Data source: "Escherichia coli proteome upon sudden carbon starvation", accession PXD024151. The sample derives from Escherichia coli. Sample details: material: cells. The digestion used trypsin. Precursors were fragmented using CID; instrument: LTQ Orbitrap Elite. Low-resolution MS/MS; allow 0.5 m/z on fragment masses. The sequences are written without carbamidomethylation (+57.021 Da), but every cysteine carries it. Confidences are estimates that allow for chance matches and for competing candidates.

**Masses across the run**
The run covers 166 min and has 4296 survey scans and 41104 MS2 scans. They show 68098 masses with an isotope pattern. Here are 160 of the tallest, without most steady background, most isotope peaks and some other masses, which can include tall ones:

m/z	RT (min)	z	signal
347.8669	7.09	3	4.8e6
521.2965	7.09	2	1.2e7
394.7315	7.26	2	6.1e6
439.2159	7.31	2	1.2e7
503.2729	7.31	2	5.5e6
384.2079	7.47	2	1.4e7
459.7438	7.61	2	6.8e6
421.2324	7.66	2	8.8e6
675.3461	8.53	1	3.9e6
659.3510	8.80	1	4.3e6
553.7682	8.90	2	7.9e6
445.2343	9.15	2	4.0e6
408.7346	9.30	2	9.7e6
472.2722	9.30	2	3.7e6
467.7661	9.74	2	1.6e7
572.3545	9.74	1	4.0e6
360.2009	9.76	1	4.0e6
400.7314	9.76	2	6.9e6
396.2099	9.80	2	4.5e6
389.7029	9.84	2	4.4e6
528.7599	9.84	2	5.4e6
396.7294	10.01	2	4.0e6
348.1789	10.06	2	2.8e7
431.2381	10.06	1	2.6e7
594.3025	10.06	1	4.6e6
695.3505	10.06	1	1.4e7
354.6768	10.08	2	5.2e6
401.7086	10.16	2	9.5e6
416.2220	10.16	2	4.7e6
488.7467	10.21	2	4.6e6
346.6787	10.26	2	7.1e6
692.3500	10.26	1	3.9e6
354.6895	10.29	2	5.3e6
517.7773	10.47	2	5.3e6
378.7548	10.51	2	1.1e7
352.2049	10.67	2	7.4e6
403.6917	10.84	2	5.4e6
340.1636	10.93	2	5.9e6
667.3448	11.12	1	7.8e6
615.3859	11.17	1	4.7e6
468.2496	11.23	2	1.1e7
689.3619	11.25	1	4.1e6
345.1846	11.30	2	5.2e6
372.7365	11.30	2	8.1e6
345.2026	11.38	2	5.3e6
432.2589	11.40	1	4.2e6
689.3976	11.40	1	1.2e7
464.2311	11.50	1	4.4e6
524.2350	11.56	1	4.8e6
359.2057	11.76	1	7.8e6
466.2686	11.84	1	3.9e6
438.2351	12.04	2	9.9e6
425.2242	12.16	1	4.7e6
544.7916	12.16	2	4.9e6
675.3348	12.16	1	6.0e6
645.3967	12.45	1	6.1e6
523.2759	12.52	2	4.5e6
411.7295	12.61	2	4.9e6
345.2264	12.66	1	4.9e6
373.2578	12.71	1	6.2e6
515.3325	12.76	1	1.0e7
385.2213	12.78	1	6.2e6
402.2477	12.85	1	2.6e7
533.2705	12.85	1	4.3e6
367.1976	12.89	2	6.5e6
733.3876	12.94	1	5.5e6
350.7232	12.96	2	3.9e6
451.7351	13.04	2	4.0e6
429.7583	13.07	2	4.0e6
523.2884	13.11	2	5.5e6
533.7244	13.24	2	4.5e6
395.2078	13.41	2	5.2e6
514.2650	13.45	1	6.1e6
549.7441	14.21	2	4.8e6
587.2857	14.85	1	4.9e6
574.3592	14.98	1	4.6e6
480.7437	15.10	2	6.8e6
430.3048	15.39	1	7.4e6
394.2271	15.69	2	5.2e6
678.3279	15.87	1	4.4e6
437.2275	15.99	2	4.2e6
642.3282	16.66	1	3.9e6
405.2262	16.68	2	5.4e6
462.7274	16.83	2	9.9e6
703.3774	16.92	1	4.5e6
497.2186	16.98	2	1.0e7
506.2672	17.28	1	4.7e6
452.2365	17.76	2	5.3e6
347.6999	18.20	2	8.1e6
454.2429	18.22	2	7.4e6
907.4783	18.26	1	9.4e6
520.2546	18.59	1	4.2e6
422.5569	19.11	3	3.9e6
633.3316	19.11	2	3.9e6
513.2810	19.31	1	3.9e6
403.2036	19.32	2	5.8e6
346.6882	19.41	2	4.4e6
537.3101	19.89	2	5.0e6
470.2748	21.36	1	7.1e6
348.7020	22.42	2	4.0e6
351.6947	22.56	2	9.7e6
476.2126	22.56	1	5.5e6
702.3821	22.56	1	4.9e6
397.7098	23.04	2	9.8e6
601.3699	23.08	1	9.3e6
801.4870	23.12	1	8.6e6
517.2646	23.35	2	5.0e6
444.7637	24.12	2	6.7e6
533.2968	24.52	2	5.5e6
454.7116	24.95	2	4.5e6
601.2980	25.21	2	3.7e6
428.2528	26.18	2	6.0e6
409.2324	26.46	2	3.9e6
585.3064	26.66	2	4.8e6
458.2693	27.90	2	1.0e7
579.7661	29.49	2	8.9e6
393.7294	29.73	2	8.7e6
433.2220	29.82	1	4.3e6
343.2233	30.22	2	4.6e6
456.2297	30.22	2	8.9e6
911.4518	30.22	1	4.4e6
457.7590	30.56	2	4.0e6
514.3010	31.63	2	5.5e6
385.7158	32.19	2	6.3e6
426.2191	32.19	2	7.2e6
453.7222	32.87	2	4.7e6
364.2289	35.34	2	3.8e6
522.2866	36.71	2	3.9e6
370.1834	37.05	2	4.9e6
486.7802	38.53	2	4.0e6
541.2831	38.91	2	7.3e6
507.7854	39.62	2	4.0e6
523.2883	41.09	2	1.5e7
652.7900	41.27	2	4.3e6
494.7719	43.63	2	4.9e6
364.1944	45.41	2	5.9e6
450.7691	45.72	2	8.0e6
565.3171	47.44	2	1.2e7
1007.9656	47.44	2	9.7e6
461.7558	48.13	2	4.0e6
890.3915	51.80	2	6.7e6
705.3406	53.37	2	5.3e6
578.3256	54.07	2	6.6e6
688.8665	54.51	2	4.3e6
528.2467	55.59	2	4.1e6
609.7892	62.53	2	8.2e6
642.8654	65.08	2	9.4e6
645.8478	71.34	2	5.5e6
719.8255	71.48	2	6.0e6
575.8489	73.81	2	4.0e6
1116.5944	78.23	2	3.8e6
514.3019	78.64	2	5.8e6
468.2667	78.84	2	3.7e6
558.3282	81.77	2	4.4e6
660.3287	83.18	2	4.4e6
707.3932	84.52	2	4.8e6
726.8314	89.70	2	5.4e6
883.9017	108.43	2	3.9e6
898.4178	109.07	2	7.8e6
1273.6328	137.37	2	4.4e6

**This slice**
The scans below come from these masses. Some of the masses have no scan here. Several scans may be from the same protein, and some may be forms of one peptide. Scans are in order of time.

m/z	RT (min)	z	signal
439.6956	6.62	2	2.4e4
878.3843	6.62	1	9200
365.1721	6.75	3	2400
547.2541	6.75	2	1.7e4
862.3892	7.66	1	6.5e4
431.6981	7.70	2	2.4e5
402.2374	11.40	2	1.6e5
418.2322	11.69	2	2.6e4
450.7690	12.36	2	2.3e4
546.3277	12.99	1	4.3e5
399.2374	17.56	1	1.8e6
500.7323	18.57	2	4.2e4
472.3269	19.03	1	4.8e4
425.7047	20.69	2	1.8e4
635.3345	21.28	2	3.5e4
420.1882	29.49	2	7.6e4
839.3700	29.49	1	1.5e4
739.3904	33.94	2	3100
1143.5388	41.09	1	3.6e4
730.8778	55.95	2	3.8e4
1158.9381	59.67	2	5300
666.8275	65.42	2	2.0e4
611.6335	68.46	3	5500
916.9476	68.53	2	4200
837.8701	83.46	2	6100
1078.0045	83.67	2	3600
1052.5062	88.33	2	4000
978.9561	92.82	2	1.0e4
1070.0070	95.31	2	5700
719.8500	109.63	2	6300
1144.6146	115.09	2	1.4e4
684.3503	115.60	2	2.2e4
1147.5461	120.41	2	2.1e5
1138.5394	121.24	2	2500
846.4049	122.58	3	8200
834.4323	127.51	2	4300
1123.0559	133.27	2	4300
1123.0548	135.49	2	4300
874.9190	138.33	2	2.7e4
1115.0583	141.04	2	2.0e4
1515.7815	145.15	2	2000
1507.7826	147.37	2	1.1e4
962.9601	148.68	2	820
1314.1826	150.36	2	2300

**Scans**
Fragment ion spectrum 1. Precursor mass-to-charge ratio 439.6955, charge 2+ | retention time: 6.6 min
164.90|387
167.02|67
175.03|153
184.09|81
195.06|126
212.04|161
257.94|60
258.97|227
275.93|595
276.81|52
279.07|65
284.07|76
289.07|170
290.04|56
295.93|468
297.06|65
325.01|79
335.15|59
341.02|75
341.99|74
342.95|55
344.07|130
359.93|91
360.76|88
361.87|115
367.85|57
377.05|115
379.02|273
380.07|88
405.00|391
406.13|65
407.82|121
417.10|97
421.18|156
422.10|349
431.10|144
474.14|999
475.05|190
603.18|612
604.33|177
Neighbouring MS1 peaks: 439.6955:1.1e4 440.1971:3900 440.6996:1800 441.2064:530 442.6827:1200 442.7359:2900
Identified fragments: y1 175.03, y2 289.07, y3 417.10, y4 474.14, y5 603.18, b2 275.93, b3 405.00, b2-H2O 257.94, b2-NH3 258.97, a3 377.05, b3 M+1 406.13, y4 M+1 475.05, y5 M+1 604.33
Hits:
1) M(ox)QEGQNR	99%

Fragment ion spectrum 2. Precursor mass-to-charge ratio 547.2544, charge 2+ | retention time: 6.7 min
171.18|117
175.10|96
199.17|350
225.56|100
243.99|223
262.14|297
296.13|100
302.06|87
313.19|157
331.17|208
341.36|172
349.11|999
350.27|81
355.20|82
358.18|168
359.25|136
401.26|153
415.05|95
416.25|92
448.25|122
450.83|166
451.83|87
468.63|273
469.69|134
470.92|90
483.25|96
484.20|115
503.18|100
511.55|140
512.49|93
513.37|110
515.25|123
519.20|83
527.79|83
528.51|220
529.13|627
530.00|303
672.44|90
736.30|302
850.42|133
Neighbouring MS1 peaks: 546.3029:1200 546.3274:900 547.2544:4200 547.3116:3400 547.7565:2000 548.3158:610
Identified fragments: y2 243.99, y3 358.18, b6 736.30, b7 850.42, b2-H2O 171.18
Hits:
1) STM(ox)REDNPK	90%

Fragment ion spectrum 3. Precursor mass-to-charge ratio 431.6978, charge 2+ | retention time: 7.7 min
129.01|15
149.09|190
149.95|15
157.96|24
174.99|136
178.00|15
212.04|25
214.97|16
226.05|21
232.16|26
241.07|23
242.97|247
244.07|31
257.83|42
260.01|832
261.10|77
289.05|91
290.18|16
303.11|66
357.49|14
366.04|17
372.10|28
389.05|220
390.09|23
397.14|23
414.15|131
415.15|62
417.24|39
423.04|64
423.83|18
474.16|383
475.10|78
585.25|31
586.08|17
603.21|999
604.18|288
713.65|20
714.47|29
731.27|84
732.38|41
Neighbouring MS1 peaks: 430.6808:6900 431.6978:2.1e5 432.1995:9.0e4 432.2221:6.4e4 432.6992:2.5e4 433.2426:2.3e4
Against scan 1, this peptide measures about 16.00 Da lighter. Shared peaks include that scan's y1, y2, y3, y4 and y5. Shifted by that mass: scan 1's b2 to 260.01, b3 to 389.05.
Identified fragments: y1 174.99, y2 289.05, y3 417.24, y4 474.16, y5 603.21, y6 731.27, b2 260.01, b3 389.05, y1-NH3 157.96, y5-H2O 585.25, b2-NH3 242.97, b3-NH3 372.10, a2 232.16, b3 M+1 390.09, y4 M+1 475.10, y5 M+1 604.18, y6 M+1 732.38
Hits:
1) MQEGQNR	99%

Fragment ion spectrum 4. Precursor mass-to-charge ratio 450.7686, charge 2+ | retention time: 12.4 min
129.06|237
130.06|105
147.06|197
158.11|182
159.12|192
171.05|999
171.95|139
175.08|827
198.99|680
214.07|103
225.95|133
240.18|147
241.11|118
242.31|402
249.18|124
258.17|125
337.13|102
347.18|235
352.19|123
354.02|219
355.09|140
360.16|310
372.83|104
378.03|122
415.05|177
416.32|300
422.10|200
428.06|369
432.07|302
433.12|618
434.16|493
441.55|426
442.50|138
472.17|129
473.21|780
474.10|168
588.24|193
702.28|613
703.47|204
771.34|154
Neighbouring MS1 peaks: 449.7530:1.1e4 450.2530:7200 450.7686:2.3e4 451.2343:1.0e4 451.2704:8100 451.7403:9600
Identified fragments: y1 147.06, y3 360.16, y4 473.21, y5 588.24, y6 702.28, b2 198.99, b4 428.06, y1-H2O 129.06, a2 171.05, p-H2O++ 441.55, y4 M+1 474.10, y6 M+1 703.47
Hits:
1) VVNDLGRK	99%

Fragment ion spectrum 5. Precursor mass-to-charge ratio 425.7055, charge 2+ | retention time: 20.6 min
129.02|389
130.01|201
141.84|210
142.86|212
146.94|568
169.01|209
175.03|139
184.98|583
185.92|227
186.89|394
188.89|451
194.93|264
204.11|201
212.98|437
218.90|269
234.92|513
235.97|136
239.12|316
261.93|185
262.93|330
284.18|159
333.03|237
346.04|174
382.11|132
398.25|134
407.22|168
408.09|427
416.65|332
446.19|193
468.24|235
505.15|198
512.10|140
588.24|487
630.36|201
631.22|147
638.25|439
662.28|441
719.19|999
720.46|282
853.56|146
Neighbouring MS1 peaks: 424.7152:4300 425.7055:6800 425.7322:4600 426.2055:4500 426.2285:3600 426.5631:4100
Identified fragments: y1 146.94, y2 261.93, y3 333.03, y4 446.19, y6 662.28, y7 719.19, b2 188.89, y1-H2O 129.02, p-H2O++ 416.65
Hits:
1) MGSEIADK	99%

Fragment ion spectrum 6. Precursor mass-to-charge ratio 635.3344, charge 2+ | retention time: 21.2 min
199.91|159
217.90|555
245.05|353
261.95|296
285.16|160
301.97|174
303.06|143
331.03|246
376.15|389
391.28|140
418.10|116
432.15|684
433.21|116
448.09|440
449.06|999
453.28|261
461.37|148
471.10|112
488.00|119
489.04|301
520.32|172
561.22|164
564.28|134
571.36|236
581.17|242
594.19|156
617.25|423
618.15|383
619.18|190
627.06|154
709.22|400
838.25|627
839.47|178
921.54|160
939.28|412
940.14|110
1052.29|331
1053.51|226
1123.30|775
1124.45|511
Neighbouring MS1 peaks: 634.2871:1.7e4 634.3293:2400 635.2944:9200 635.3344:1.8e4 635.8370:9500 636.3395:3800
Identified fragments: y2 217.90, y3 331.03, y4 432.15, y5 561.22, b4 453.28, b5 581.17, b6 709.22, b7 838.25, b8 939.28, b9 1052.29, b10 1123.30, y2-H2O 199.91, y4 M+1 433.21, b8 M+1 940.14, b10 M+1 1124.45
Hits:
1) (pyro)-QANRQQETLAK	99%

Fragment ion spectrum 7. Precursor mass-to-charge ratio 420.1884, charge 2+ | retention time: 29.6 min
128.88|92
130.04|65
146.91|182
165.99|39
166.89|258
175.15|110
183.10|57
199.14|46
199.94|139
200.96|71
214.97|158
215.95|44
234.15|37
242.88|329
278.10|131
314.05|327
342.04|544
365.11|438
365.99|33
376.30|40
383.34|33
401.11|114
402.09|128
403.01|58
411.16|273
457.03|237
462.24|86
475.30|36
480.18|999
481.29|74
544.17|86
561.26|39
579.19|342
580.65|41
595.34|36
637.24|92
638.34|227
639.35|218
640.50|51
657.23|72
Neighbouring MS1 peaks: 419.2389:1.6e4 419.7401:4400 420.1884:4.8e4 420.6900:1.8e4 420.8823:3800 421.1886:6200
Identified fragments: y1 146.91, y2 278.10, y3 365.11, y4 480.18, y5 579.19, y4-H2O 462.24, y5-H2O 561.26, b3-H2O 342.04, b4-H2O 457.03, b5-H2O 544.17, p-H2O++ 411.16, y3 M+1 365.99, y4 M+1 481.29
Hits:
1) EMVDSMK	99%

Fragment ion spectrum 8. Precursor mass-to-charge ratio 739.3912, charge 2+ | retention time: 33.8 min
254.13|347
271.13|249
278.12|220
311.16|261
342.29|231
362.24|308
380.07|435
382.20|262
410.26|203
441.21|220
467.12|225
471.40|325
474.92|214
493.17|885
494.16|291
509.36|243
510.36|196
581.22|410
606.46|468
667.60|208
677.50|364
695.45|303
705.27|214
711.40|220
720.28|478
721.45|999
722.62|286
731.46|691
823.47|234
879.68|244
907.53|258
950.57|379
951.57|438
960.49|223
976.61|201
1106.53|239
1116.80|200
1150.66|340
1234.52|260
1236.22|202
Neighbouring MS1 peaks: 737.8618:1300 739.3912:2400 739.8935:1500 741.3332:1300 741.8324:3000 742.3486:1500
Identified fragments: y8 879.68, y9 950.57, y11 1150.66, b12 1234.52, b3-NH3 311.16, b6-H2O 581.22, b9-H2O 823.47, a10 976.61
Hits:
1) QAQSLAGKGYETPK	90%

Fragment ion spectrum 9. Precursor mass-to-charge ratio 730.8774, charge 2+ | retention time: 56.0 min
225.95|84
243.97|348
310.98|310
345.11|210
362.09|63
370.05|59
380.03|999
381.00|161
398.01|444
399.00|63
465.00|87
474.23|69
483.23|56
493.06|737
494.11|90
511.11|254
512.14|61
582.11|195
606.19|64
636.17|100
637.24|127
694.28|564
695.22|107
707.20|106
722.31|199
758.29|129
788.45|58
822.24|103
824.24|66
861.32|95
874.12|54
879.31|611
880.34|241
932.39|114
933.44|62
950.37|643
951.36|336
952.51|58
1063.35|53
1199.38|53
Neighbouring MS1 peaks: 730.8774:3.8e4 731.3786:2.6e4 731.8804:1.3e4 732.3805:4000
Identified fragments: y2 243.97, y3 345.11, y4 474.23, y5 637.24, y6 694.28, y7 822.24, y8 879.31, y9 950.37, y10 1063.35, b3 310.98, b4 398.01, b5 511.11, b6 582.11, b9 824.24, y2-H2O 225.95, y8-H2O 861.32, y9-H2O 932.39, b4-H2O 380.03, b5-H2O 493.06, b12-H2O 1199.38, a4 370.05, a5 483.23, b4 M+1 399.00, b5 M+1 512.14, y6 M+1 695.22, y8 M+1 880.34, y9-H2O M+1 933.44, y9 M+1 951.36
Hits:
1) (pyro)-QAQSLAGKGYETPK	99%

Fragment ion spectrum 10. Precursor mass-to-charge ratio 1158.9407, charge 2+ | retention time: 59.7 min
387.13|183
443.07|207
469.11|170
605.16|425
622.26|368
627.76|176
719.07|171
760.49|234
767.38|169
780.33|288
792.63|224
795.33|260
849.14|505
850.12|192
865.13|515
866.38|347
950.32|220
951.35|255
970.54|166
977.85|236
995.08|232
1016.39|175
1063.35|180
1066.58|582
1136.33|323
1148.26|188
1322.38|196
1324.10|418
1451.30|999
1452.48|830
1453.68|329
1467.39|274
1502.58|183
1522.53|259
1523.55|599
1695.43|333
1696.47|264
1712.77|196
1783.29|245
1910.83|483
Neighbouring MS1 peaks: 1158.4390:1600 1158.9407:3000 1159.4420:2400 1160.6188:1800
Identified fragments: nothing assigned
Hits: unidentified

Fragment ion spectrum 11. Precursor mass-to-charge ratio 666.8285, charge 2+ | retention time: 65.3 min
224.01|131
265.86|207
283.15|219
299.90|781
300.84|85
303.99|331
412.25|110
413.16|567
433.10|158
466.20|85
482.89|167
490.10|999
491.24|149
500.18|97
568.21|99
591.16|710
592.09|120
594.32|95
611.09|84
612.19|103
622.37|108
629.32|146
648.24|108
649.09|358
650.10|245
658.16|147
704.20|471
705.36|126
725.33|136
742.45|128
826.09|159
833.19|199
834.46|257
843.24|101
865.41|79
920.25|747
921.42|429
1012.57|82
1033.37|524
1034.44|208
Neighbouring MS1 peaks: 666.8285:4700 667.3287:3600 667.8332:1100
Identified fragments: y2 303.99, y3 433.10, y4 490.10, y5 591.16, y6 704.20, y7 833.19, y8 920.25, y9 1033.37, b3 299.90, b4 413.16, b5 500.18, b6 629.32, b7 742.45, b8 843.24, b3-NH3 283.15, b6-H2O 611.09, b6-NH3 612.19, b7-NH3 725.33, y4 M+1 491.24, y5 M+1 592.09, y6 M+1 705.36, y8 M+1 921.42, y9 M+1 1034.44
Hits:
1) NGQLSELTGEER	99%

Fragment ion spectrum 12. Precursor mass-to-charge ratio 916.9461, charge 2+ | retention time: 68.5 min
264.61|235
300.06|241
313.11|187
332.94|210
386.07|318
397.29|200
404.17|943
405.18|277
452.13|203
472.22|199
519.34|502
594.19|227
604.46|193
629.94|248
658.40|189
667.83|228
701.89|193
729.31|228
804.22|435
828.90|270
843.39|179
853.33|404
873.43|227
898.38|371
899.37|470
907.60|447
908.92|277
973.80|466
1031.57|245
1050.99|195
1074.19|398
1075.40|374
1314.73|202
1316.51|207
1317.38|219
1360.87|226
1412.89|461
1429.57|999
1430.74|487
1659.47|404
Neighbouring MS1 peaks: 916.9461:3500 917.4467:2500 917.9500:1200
Compared with scan 11, this peptide measures about 500.24 Da heavier. Shared peaks include scan 11's b3 and b8. Moved by the same mass: scan 11's y2 to 804.22 (y7 here).
Identified fragments: y3 332.94, y4 404.17, y5 519.34, y7 804.22, b3 300.06, b8 843.39, b12 1314.73, b13 1429.57, y12-NH3 1316.51, y13-H2O++ 701.89, a5 472.22, p-H2O++ 907.60, p-NH3++ 908.92, y4 M+1 405.18, b13 M+1 1430.74
Hits:
1) NGQLSELTGEERDAASR	90%

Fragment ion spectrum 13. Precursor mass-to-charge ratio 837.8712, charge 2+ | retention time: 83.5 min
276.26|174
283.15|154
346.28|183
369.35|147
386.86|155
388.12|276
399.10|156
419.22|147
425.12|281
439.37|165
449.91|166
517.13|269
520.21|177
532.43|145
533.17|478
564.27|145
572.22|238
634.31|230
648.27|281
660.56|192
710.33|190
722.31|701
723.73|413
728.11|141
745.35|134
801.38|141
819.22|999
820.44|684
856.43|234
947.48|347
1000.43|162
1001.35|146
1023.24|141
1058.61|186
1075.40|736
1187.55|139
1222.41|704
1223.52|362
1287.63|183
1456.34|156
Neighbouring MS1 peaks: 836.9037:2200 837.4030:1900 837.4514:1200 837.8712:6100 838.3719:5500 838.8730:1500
Identified fragments: y4 388.12, y5 517.13, y6 648.27, y8 819.22, y9 947.48, y10 1075.40, y11 1222.41, y13 1456.34, b6 728.11, b7 856.43, b11 1287.63, y3-H2O 283.15, y8-H2O 801.38, b6-H2O 710.33, a4 425.12, a5 572.22, y11 M+1 1223.52
Hits:
1) FAAYFQQGNMESN(-nh3)GK	70%

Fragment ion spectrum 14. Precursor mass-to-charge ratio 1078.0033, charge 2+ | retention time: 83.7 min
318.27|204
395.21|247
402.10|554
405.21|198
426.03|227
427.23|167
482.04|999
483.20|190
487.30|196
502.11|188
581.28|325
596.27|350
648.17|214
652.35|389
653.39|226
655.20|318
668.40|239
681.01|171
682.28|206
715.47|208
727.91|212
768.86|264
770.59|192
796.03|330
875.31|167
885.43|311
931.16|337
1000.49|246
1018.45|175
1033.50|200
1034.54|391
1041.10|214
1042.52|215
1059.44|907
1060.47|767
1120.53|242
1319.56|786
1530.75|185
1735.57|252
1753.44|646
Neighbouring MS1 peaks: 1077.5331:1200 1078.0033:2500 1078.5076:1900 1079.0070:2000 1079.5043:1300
Identified fragments: y4 402.10, y7 655.20, y9 875.31, y13 1319.56, y20++ 1034.54, b4 405.21, b17 1753.44, y6-NH3 581.28, b17-H2O 1735.57
Hits:
1) SM(ox)AVVGCDPSIM(ox)GYGPVPASK	90%

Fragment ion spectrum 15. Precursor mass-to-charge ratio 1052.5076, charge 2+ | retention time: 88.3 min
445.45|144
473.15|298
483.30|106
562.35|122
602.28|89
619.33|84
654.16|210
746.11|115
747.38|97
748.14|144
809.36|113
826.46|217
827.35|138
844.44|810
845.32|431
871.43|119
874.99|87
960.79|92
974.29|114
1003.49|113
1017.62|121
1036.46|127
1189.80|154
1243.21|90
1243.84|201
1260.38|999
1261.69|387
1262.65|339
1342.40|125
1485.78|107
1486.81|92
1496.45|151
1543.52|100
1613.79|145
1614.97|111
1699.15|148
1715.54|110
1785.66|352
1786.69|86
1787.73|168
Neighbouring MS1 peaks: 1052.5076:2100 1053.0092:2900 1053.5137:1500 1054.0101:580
Identified fragments: y6 562.35, y7 619.33, y8 747.38, y9 844.44, y13 1261.69, b8 974.29, b10 1189.80, b11 1260.38, b13 1485.78, b15 1613.79, b17 1785.66, y5-H2O 473.15, y7-NH3 602.28, b7-NH3 or y9-H2O 826.46, y9 M+1 845.32, y13 M+1 1262.65, b13 M+1 1486.81, b15 M+1 1614.97, b17 M+1 1786.69
Hits:
1) NYFLAHPMQSAPQGATAQTA	99%

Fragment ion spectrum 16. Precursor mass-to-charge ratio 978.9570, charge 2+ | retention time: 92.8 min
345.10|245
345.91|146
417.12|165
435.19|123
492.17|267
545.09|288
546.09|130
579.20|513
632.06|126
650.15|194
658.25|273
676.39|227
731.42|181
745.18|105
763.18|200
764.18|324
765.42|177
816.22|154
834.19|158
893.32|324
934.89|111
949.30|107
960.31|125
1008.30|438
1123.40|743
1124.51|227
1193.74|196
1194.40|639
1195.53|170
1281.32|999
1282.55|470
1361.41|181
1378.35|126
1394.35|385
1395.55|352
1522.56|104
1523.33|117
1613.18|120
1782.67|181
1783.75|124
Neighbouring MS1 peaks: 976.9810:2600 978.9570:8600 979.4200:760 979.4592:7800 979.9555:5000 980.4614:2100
Identified fragments: y3 345.10, y4 492.17, y5 579.20, y6 650.15, y7 764.18, y8 893.32, y9 1008.30, y10 1123.40, y11 1194.40, y12 1281.32, y13 1394.35, y14 1522.56, b4 435.19, b6 676.39, b7 763.18, b8 834.19, b9 949.30, b13 1378.35, b17 1782.67, b4-H2O 417.12, b5-H2O 545.09, b6-H2O 658.25, b7-H2O 745.18, b8-H2O 816.22, b13-NH3 1361.41, y12-H2O++ or y6-H2O 632.06, y10 M+1 1124.51, y11 M+1 1195.53, b17 M+1 1783.75
Hits:
1) EAYAQLSADDENASFAVR	99%

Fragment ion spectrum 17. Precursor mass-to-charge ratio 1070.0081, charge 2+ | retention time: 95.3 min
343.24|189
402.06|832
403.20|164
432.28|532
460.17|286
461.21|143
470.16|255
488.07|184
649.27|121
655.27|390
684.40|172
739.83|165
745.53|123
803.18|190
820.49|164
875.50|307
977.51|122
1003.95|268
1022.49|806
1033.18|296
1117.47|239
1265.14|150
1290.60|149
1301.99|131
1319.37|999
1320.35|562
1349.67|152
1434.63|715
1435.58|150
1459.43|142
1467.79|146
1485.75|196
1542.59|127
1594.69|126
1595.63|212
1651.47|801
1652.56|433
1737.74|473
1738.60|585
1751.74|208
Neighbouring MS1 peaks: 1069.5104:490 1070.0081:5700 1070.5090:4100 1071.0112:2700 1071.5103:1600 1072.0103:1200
Compared with scan 14, the neutral mass is about 15.99 Da lighter. The peaks in common include that scan's y4, y7, y9 and y13. Shifted by that mass: scan 14's b17 to 1737.74.
Identified fragments: y4 402.06, y7 655.27, y9 875.50, y10 1022.49, y13 1319.37, y14 1434.63, y15 1594.69, y16 1651.47, b5 488.07, b8 820.49, b11 1117.47, b17 1737.74, b5-H2O 470.16, b8-NH3 803.18, a5 460.17, y4 M+1 403.20, y13 M+1 1320.35, y14 M+1 1435.58, y16 M+1 1652.56, b17 M+1 1738.60
Hits:
1) SMAVVGCDPSIM(ox)GYGPVPASK	90%

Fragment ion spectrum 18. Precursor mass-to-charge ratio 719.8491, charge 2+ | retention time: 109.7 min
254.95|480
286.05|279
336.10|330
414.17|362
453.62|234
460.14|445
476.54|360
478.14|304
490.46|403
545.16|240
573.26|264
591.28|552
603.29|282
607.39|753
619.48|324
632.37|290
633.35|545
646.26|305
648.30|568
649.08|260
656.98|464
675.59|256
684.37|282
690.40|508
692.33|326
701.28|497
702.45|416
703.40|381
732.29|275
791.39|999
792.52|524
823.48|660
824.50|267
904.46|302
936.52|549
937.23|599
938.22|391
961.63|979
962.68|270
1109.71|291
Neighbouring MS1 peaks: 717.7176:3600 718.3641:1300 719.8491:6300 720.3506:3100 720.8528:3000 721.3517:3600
Identified fragments: y4 490.46, y5 619.48, y6 690.40, y7 791.39, y8 904.46, y9 961.63, y13++ 684.37, b5 478.14, b7 648.30, y13-H2O++ 675.59, b5-H2O 460.14, y7 M+1 792.52, y9 M+1 962.68
Hits:
1) AAGMM(ox)GLTAEMLAR	50%
2) AAGM(ox)MGLTAEMLAR	45%

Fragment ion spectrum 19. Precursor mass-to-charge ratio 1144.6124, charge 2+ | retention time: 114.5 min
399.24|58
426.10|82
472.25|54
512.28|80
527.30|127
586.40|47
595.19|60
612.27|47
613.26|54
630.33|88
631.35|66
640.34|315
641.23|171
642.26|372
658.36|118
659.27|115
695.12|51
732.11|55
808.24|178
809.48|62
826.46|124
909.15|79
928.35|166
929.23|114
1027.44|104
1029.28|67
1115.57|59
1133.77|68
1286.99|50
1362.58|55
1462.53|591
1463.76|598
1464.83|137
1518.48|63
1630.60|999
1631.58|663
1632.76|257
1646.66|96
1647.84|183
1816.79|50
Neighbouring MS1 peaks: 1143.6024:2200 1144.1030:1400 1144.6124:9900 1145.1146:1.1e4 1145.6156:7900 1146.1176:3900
Identified fragments: y6 642.26, y9 928.35, y10 1027.44, y14 1462.53, y14++ 732.11, y16 1630.60, y17 1816.79, y17++ 909.15, b5 472.25, b6 658.36, b8 826.46, b15 1518.48, b16 1646.66, y4-H2O 399.24, y5-H2O 527.30, b6-H2O 640.34, b8-H2O 808.24, b11-H2O 1115.57, a6 630.33, b6-H2O M+1 641.23, y9 M+1 929.23, y16 M+1 1631.58
Hits:
1) AGEITWPAPPIQVSAQPQAAQK	90%

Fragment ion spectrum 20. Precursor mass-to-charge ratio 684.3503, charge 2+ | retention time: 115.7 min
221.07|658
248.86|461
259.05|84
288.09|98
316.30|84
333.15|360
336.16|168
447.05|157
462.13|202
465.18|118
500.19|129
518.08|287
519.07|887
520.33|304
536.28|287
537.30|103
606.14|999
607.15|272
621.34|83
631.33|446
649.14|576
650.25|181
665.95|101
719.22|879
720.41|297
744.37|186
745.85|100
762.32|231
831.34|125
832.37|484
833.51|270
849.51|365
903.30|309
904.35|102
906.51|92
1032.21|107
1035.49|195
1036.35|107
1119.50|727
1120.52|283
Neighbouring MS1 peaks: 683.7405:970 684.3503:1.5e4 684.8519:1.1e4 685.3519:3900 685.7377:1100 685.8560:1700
Identified fragments: y2 333.15, y3 462.13, y4 519.07, y5 606.14, y6 719.22, y7 832.37, y8 903.30, y9 1032.21, y10 1119.50, b2 248.86, b3 336.16, b4 465.18, b5 536.28, b6 649.14, b7 762.32, b8 849.51, b9 906.51, b10 1035.49, b4-H2O 447.05, b5-H2O 518.08, b7-H2O 744.37, b8-H2O 831.34, a2 221.07, b5 M+1 537.30, y5 M+1 607.15, b6 M+1 650.25, y6 M+1 720.41, y7 M+1 833.51, y8 M+1 904.35, b10 M+1 1036.35, y10 M+1 1120.52
Hits:
1) TFSEAIISGEWK	99%

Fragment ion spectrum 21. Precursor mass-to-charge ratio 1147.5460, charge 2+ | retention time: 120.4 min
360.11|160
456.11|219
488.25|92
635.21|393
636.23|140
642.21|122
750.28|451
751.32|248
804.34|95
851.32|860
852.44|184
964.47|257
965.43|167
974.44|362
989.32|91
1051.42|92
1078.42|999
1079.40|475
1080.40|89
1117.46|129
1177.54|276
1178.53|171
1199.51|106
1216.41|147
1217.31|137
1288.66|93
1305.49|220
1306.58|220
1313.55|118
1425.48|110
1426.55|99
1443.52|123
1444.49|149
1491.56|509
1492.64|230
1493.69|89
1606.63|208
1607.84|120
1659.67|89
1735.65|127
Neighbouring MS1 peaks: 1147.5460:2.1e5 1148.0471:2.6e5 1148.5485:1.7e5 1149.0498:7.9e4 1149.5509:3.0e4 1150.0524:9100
Identified fragments: y3 360.11, y4 488.25, y5 635.21, y6 750.28, y7 851.32, y8 964.47, y9 1078.42, y10 1177.54, y11 1305.49, y13 1491.56, y14 1606.63, y17++ 974.44, b9 989.32, b10 1117.46, b11 1216.41, b13 1443.52, b15 1659.67, b11-NH3 1199.51, b12-NH3 1313.55, b13-H2O 1425.48, y5 M+1 636.23, y6 M+1 751.32, y7 M+1 852.44, y8 M+1 965.43, y9 M+1 1079.40, y10 M+1 1178.53, b11 M+1 1217.31, y11 M+1 1306.58, y13 M+1 1492.64
Hits:
1) FSLPDQDGEQVNLTDFQGQR	99%

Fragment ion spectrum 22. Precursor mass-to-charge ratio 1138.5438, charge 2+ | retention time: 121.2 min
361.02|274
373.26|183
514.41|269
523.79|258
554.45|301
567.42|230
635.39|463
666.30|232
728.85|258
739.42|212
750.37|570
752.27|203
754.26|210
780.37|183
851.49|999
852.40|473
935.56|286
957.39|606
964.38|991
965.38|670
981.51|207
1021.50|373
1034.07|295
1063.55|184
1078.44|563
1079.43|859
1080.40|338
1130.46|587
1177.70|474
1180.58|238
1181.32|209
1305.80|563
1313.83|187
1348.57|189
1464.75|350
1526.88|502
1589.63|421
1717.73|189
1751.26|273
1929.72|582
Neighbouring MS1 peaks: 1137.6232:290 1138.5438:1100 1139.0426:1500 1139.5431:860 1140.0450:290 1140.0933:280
Identified fragments: y5 635.39, y6 750.37, y7 851.49, y8 964.38, y9 1078.44, y10 1177.70, y11 1305.80, y18++ 1021.50, b14 1526.88, y15-NH3 1717.73, b11-H2O 1180.58, a5 514.41, p-NH3++ 1130.46, y7 M+1 852.40, y8 M+1 965.38
Hits:
1) FSLPD(-h2o)QDGEQVNLTDFQGQR	25%
2) FSLPDQD(-h2o)GEQVNLTDFQGQR	10%

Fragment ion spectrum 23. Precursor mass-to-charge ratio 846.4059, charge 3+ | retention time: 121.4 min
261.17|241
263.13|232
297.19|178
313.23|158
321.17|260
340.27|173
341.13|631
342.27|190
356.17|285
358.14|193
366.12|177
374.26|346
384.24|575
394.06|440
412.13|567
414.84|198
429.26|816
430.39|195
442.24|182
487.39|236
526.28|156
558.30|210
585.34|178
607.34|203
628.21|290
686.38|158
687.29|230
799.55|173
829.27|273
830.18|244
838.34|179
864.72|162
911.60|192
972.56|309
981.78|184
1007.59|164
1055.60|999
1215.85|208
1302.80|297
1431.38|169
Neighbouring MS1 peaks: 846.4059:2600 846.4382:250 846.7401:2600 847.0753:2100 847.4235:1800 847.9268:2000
Identified fragments: y7++ 412.13, b3 358.14, b7 686.38, b8 799.55, b3-H2O 340.27, b3-NH3 341.13
Hits:
1) (ac)-SNNGSSPLVLWYNQLGM(ox)NDVDR	35%

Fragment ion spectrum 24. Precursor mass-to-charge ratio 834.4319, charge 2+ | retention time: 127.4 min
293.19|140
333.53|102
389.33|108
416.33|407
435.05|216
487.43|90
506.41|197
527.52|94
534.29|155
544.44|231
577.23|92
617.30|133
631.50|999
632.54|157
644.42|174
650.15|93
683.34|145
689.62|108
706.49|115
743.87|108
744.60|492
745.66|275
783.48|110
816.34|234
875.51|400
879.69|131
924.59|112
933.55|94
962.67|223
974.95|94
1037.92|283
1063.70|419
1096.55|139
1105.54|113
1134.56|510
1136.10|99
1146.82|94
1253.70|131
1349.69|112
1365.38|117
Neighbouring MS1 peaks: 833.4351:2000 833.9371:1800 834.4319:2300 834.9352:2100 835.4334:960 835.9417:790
Identified fragments: y3 416.33, y4 544.44, y5 631.50, y6 744.60, y7 875.51, y8 962.67, y9 1063.70, y10 1134.56, b4 435.05, b5 534.29, b7 706.49, b9 924.59, y4-NH3 527.52, a5 506.41, y5 M+1 632.54, y6 M+1 745.66
Hits:
1) VGYDVATSMISQLQR	99%

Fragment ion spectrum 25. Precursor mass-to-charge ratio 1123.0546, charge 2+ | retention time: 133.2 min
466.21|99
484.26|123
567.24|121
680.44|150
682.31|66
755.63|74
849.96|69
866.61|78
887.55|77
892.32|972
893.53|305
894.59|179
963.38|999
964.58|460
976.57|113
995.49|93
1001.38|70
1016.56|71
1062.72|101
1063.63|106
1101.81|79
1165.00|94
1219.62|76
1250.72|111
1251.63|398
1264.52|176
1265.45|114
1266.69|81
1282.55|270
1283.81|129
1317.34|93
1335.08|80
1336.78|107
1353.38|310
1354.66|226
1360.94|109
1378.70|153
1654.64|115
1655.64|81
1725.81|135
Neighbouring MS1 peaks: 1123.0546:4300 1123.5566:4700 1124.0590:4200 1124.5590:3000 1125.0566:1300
Identified fragments: y4 466.21, y5 567.24, y6 680.44, y8 892.32, y9 963.38, y10 1062.72, y12 1250.72, y13 1378.70, y15 1654.64, y16 1725.81, b9 995.49, b12 1282.55, b13 1353.38, y20-H2O++ 1063.63, b12-H2O 1264.52, b12-H2O M+1 1265.45, y15 M+1 1655.64
Hits:
1) TGTLFAM(ox)EQMGVAPDLTTFAK	95%

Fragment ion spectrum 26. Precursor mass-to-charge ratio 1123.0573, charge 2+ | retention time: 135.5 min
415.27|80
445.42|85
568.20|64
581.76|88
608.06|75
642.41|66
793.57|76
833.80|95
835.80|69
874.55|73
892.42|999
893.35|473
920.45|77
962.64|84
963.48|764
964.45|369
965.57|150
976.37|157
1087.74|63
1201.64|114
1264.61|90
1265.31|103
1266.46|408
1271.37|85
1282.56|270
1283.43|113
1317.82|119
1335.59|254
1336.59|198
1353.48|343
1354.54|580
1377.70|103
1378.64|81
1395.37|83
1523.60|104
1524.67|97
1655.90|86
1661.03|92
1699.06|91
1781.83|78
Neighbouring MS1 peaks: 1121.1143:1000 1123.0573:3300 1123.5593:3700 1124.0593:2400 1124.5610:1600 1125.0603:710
The same precursor as scan 25, but 2 min later. A modification may sit on another residue here, which would move the fragments between the two sites. Recurring here: that scan's b12, b13, y8 and y9.
Identified fragments: y8 892.42, y9 963.48, y12 1266.46, y14 1523.60, b12 1282.56, b13 1353.48, y8-H2O 874.55, y13-NH3 1377.70, b12-H2O 1264.61, b12-NH3 1265.31, b13-H2O 1335.59, y8 M+1 893.35, y9 M+1 964.45, b12 M+1 1283.43, y13-NH3 M+1 1378.64, y14 M+1 1524.67
Hits:
1) TGTLFAMEQM(ox)GVAPDLTTFAK	60%

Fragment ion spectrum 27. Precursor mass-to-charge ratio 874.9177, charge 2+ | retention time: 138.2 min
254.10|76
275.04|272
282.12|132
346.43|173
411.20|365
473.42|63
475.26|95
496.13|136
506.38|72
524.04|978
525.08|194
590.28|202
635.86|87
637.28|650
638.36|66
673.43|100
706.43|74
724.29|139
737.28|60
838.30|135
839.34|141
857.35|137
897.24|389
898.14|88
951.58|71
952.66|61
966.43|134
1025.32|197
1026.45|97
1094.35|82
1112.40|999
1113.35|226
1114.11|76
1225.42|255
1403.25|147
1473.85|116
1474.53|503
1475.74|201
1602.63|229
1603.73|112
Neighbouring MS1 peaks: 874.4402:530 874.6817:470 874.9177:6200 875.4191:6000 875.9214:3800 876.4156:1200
Identified fragments: y2 275.04, y4 475.26, y5 590.28, y6 737.28, y7 897.24, y8 1025.32, y9 1112.40, y10 1225.42, b3 282.12, b4 411.20, b5 524.04, b6 637.28, b7 724.29, b13 1474.53, b14 1602.63, y9-H2O 1094.35, b7-H2O 706.43, a3 254.10, a5 496.13, b5 M+1 525.08, b6 M+1 638.36, y7 M+1 898.14, y8 M+1 1026.45, y9 M+1 1113.35, b14 M+1 1603.73
Hits:
1) (pyro)-QGLEIISQCFDEAKQ	99%

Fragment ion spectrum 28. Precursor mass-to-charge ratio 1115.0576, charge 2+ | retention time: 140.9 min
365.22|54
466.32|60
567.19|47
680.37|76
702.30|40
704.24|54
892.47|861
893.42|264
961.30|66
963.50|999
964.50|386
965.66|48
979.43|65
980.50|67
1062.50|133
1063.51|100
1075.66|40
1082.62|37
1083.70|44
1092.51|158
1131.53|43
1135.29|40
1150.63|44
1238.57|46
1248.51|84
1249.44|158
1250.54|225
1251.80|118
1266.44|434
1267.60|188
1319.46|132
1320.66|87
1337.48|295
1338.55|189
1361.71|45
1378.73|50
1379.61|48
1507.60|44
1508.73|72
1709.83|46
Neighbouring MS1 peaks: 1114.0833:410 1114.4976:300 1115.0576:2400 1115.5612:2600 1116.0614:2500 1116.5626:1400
Compared with scan 25, this peptide measures about 15.99 Da lighter. Recurring here: scan 25's y4, y5, y6, y8, y9, y10, y12 and y13. Moved by the same mass: scan 25's b9 to 979.43, b12 to 1266.44, b13 to 1337.48, y16 to 1709.83.
Identified fragments: y3 365.22, y4 466.32, y5 567.19, y6 680.37, y8 892.47, y9 963.50, y10 1062.50, y12 1250.54, y13 1378.73, y14 1507.60, y16 1709.83, b9 979.43, b12 1266.44, b13 1337.48, y13-NH3 1361.71, b7-H2O 704.24, b9-H2O 961.30, b10-H2O 1092.51, b12-H2O 1248.51, b12-NH3 1249.44, b13-H2O 1319.46, a12 1238.57, y8 M+1 893.42, y9 M+1 964.50, y10 M+1 1063.51, b12 M+1 1267.60, b13 M+1 1338.55, y13 M+1 1379.61
Hits:
1) TGTLFAMEQMGVAPDLTTFAK	99%

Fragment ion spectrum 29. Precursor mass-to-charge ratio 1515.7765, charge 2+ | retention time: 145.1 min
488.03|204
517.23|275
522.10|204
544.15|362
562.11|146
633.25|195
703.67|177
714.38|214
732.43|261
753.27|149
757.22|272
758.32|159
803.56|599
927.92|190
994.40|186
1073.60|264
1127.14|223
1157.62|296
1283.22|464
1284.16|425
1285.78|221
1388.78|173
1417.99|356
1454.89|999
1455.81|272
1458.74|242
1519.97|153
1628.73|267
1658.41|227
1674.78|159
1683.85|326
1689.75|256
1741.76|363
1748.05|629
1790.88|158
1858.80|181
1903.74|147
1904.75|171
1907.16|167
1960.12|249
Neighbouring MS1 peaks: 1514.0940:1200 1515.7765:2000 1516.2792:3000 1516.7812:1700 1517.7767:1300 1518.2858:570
Identified fragments: y10 1073.60, y14 1454.89, b5 562.11, b6 633.25, b7 732.43, b8 803.56, b19 1748.05, b5-H2O 544.15, b7-H2O 714.38, y14 M+1 1455.81
Hits:
1) AEVM(ox)DAVAPGGLGGTYAGNPIACVAALEVLK	90%

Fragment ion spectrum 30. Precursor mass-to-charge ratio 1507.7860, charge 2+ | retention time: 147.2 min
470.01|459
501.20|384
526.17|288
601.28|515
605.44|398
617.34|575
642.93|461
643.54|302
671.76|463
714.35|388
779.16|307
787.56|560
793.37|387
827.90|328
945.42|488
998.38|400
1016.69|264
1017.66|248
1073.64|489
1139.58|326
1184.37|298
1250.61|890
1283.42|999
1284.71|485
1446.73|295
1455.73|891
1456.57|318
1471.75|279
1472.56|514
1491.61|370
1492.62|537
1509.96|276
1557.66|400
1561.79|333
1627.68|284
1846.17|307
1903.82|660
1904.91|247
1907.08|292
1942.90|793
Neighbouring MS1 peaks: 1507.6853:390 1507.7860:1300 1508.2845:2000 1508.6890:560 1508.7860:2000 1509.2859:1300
Identified fragments: y5 601.28, y10 1073.64, y19 1903.82, y30++ 1472.56, b6 617.34, b11 998.38, b16-H2O 1471.75, y19 M+1 1904.91
Hits:
1) AEVMDAVAPGGLGGTYAGNPIACVAALEVLK	90%

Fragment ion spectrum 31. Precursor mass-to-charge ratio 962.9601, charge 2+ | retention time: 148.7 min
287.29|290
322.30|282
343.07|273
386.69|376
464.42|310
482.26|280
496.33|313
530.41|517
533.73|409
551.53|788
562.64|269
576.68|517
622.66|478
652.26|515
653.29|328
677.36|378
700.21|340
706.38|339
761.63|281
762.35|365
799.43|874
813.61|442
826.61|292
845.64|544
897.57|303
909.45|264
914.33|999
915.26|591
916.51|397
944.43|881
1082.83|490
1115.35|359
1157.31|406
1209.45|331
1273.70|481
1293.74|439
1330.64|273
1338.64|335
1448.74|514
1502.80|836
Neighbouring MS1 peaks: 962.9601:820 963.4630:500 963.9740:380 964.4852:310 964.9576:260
Identified fragments: y5 551.53, y6 652.26, y7 799.43, y8 914.33, y12 1330.64, b5 482.26, b8 813.61, b12 1273.70, b15 1502.80, y8 M+1 915.26
Hits:
1) (pyro)-QPDGTIAFVVDFTGAEM(ox)K	90%

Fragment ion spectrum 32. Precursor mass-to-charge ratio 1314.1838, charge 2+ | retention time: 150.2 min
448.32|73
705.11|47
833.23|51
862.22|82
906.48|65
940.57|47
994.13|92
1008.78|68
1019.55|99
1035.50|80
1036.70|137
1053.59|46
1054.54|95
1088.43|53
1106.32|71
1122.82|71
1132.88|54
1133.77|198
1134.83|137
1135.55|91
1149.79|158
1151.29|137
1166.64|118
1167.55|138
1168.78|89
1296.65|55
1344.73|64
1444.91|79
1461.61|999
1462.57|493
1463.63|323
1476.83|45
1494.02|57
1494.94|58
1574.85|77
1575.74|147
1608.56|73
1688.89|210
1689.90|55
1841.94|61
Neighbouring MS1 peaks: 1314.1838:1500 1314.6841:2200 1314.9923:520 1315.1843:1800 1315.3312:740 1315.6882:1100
Identified fragments: y7 833.23, y13 1461.61, y14 1574.85, b10 940.57, b11 1053.59, b12 1166.64, b15 1494.02, b11-H2O 1035.50, b11-NH3 1036.70, b12-NH3 1149.79, b15-NH3 1476.83, y13 M+1 1462.57, b15 M+1 1494.94
Hits:
1) ANAATGNLNILLPMVTSLDEVDEAR	60%

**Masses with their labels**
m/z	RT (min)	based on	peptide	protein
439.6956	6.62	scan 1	M(ox)QEGQNR	dksA
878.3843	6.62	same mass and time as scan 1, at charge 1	M(ox)QEGQNR	dksA
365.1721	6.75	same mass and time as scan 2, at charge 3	STM(ox)REDNPK	uxuA
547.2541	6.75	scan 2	STM(ox)REDNPK	uxuA
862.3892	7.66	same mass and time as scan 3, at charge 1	MQEGQNR	dksA
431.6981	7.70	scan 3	MQEGQNR	dksA
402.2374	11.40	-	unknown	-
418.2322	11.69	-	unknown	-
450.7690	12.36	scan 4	VVNDLGRK	pgm
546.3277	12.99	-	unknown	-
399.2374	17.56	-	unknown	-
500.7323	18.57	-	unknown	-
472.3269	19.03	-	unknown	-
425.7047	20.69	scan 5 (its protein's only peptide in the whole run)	MGSEIADK	yjbB (rests on one peptide)
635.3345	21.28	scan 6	(pyro)-QANRQQETLAK	hemX
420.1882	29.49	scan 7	EMVDSMK	pntA
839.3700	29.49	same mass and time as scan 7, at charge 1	EMVDSMK	pntA
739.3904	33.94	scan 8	QAQSLAGKGYETPK	mdoG
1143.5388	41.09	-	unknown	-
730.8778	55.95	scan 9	(pyro)-QAQSLAGKGYETPK	mdoG
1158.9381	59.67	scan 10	unknown	-
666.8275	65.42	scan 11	NGQLSELTGEER	yojI
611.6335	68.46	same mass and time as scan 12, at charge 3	NGQLSELTGEERDAASR	yojI
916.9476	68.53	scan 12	NGQLSELTGEERDAASR	yojI
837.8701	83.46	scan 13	FAAYFQQGNMESN(-nh3)GK (uncertain)	pgi, if the peptide is right
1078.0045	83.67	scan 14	SM(ox)AVVGCDPSIM(ox)GYGPVPASK	fadA
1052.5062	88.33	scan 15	NYFLAHPMQSAPQGATAQTA	amiB
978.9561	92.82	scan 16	EAYAQLSADDENASFAVR	ppsA
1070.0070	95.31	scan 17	SMAVVGCDPSIM(ox)GYGPVPASK	fadA
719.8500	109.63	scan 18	AAGMM(ox)GLTAEMLAR (site uncertain)	fadA
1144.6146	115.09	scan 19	AGEITWPAPPIQVSAQPQAAQK	pntA
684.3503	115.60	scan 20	TFSEAIISGEWK	pgi
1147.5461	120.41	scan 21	FSLPDQDGEQVNLTDFQGQR	bcp
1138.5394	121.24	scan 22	FSLPD(-h2o)QDGEQVNLTDFQGQR (only a guess)	bcp, if the peptide is right
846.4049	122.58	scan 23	(ac)-SNNGSSPLVLWYNQLGM(ox)NDVDR (only a guess)	ppsA, if the peptide is right
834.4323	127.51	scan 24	VGYDVATSMISQLQR	amiB
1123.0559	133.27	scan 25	TGTLFAM(ox)EQMGVAPDLTTFAK	gabT
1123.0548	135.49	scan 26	TGTLFAMEQM(ox)GVAPDLTTFAK (uncertain)	gabT, if the peptide is right
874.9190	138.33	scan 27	(pyro)-QGLEIISQCFDEAKQ	gabT
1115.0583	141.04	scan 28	TGTLFAMEQMGVAPDLTTFAK	gabT
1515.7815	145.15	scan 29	AEVM(ox)DAVAPGGLGGTYAGNPIACVAALEVLK	gabT
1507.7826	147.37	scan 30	AEVMDAVAPGGLGGTYAGNPIACVAALEVLK	gabT
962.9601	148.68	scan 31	(pyro)-QPDGTIAFVVDFTGAEM(ox)K	mdoG
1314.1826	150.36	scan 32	ANAATGNLNILLPMVTSLDEVDEAR (uncertain)	ptsP, if the peptide is right

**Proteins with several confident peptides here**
- Scans 7 and 19: 2 peptides of NAD(P) transhydrogenase subunit alpha (pntA, P07001). These scans cover residues 270-276 and 363-384 of its 510 residues.
- Scans 8, 9 and 31: 2 peptides of Glucans biosynthesis protein G (mdoG, P33136). These scans cover residues 31-44 and 420-437 of its 511 residues.
- Scans 11 and 12: 2 peptides of ABC transporter ATP-binding/permease protein YojI (yojI, P33941). These scans cover residues 524-540 of its 547 residues.
- Scans 14, 17 and 18: 2 peptides of 3-ketoacyl-CoA thiolase FadA (fadA, P21151). These scans cover residues 143-156 and 269-289 of its 387 residues.
- Scans 15 and 24: 2 peptides of N-acetylmuramoyl-L-alanine amidase AmiB (amiB, P26365). These scans cover residues 340-354 and 414-433 of its 445 residues.
- Scans 25, 27, 28, 29 and 30: 3 peptides of 4-aminobutyrate aminotransferase GabT (gabT, P22256). These scans cover residues 248-268, 283-313 and 412-426 of its 426 residues. Scan 26 may belong here too.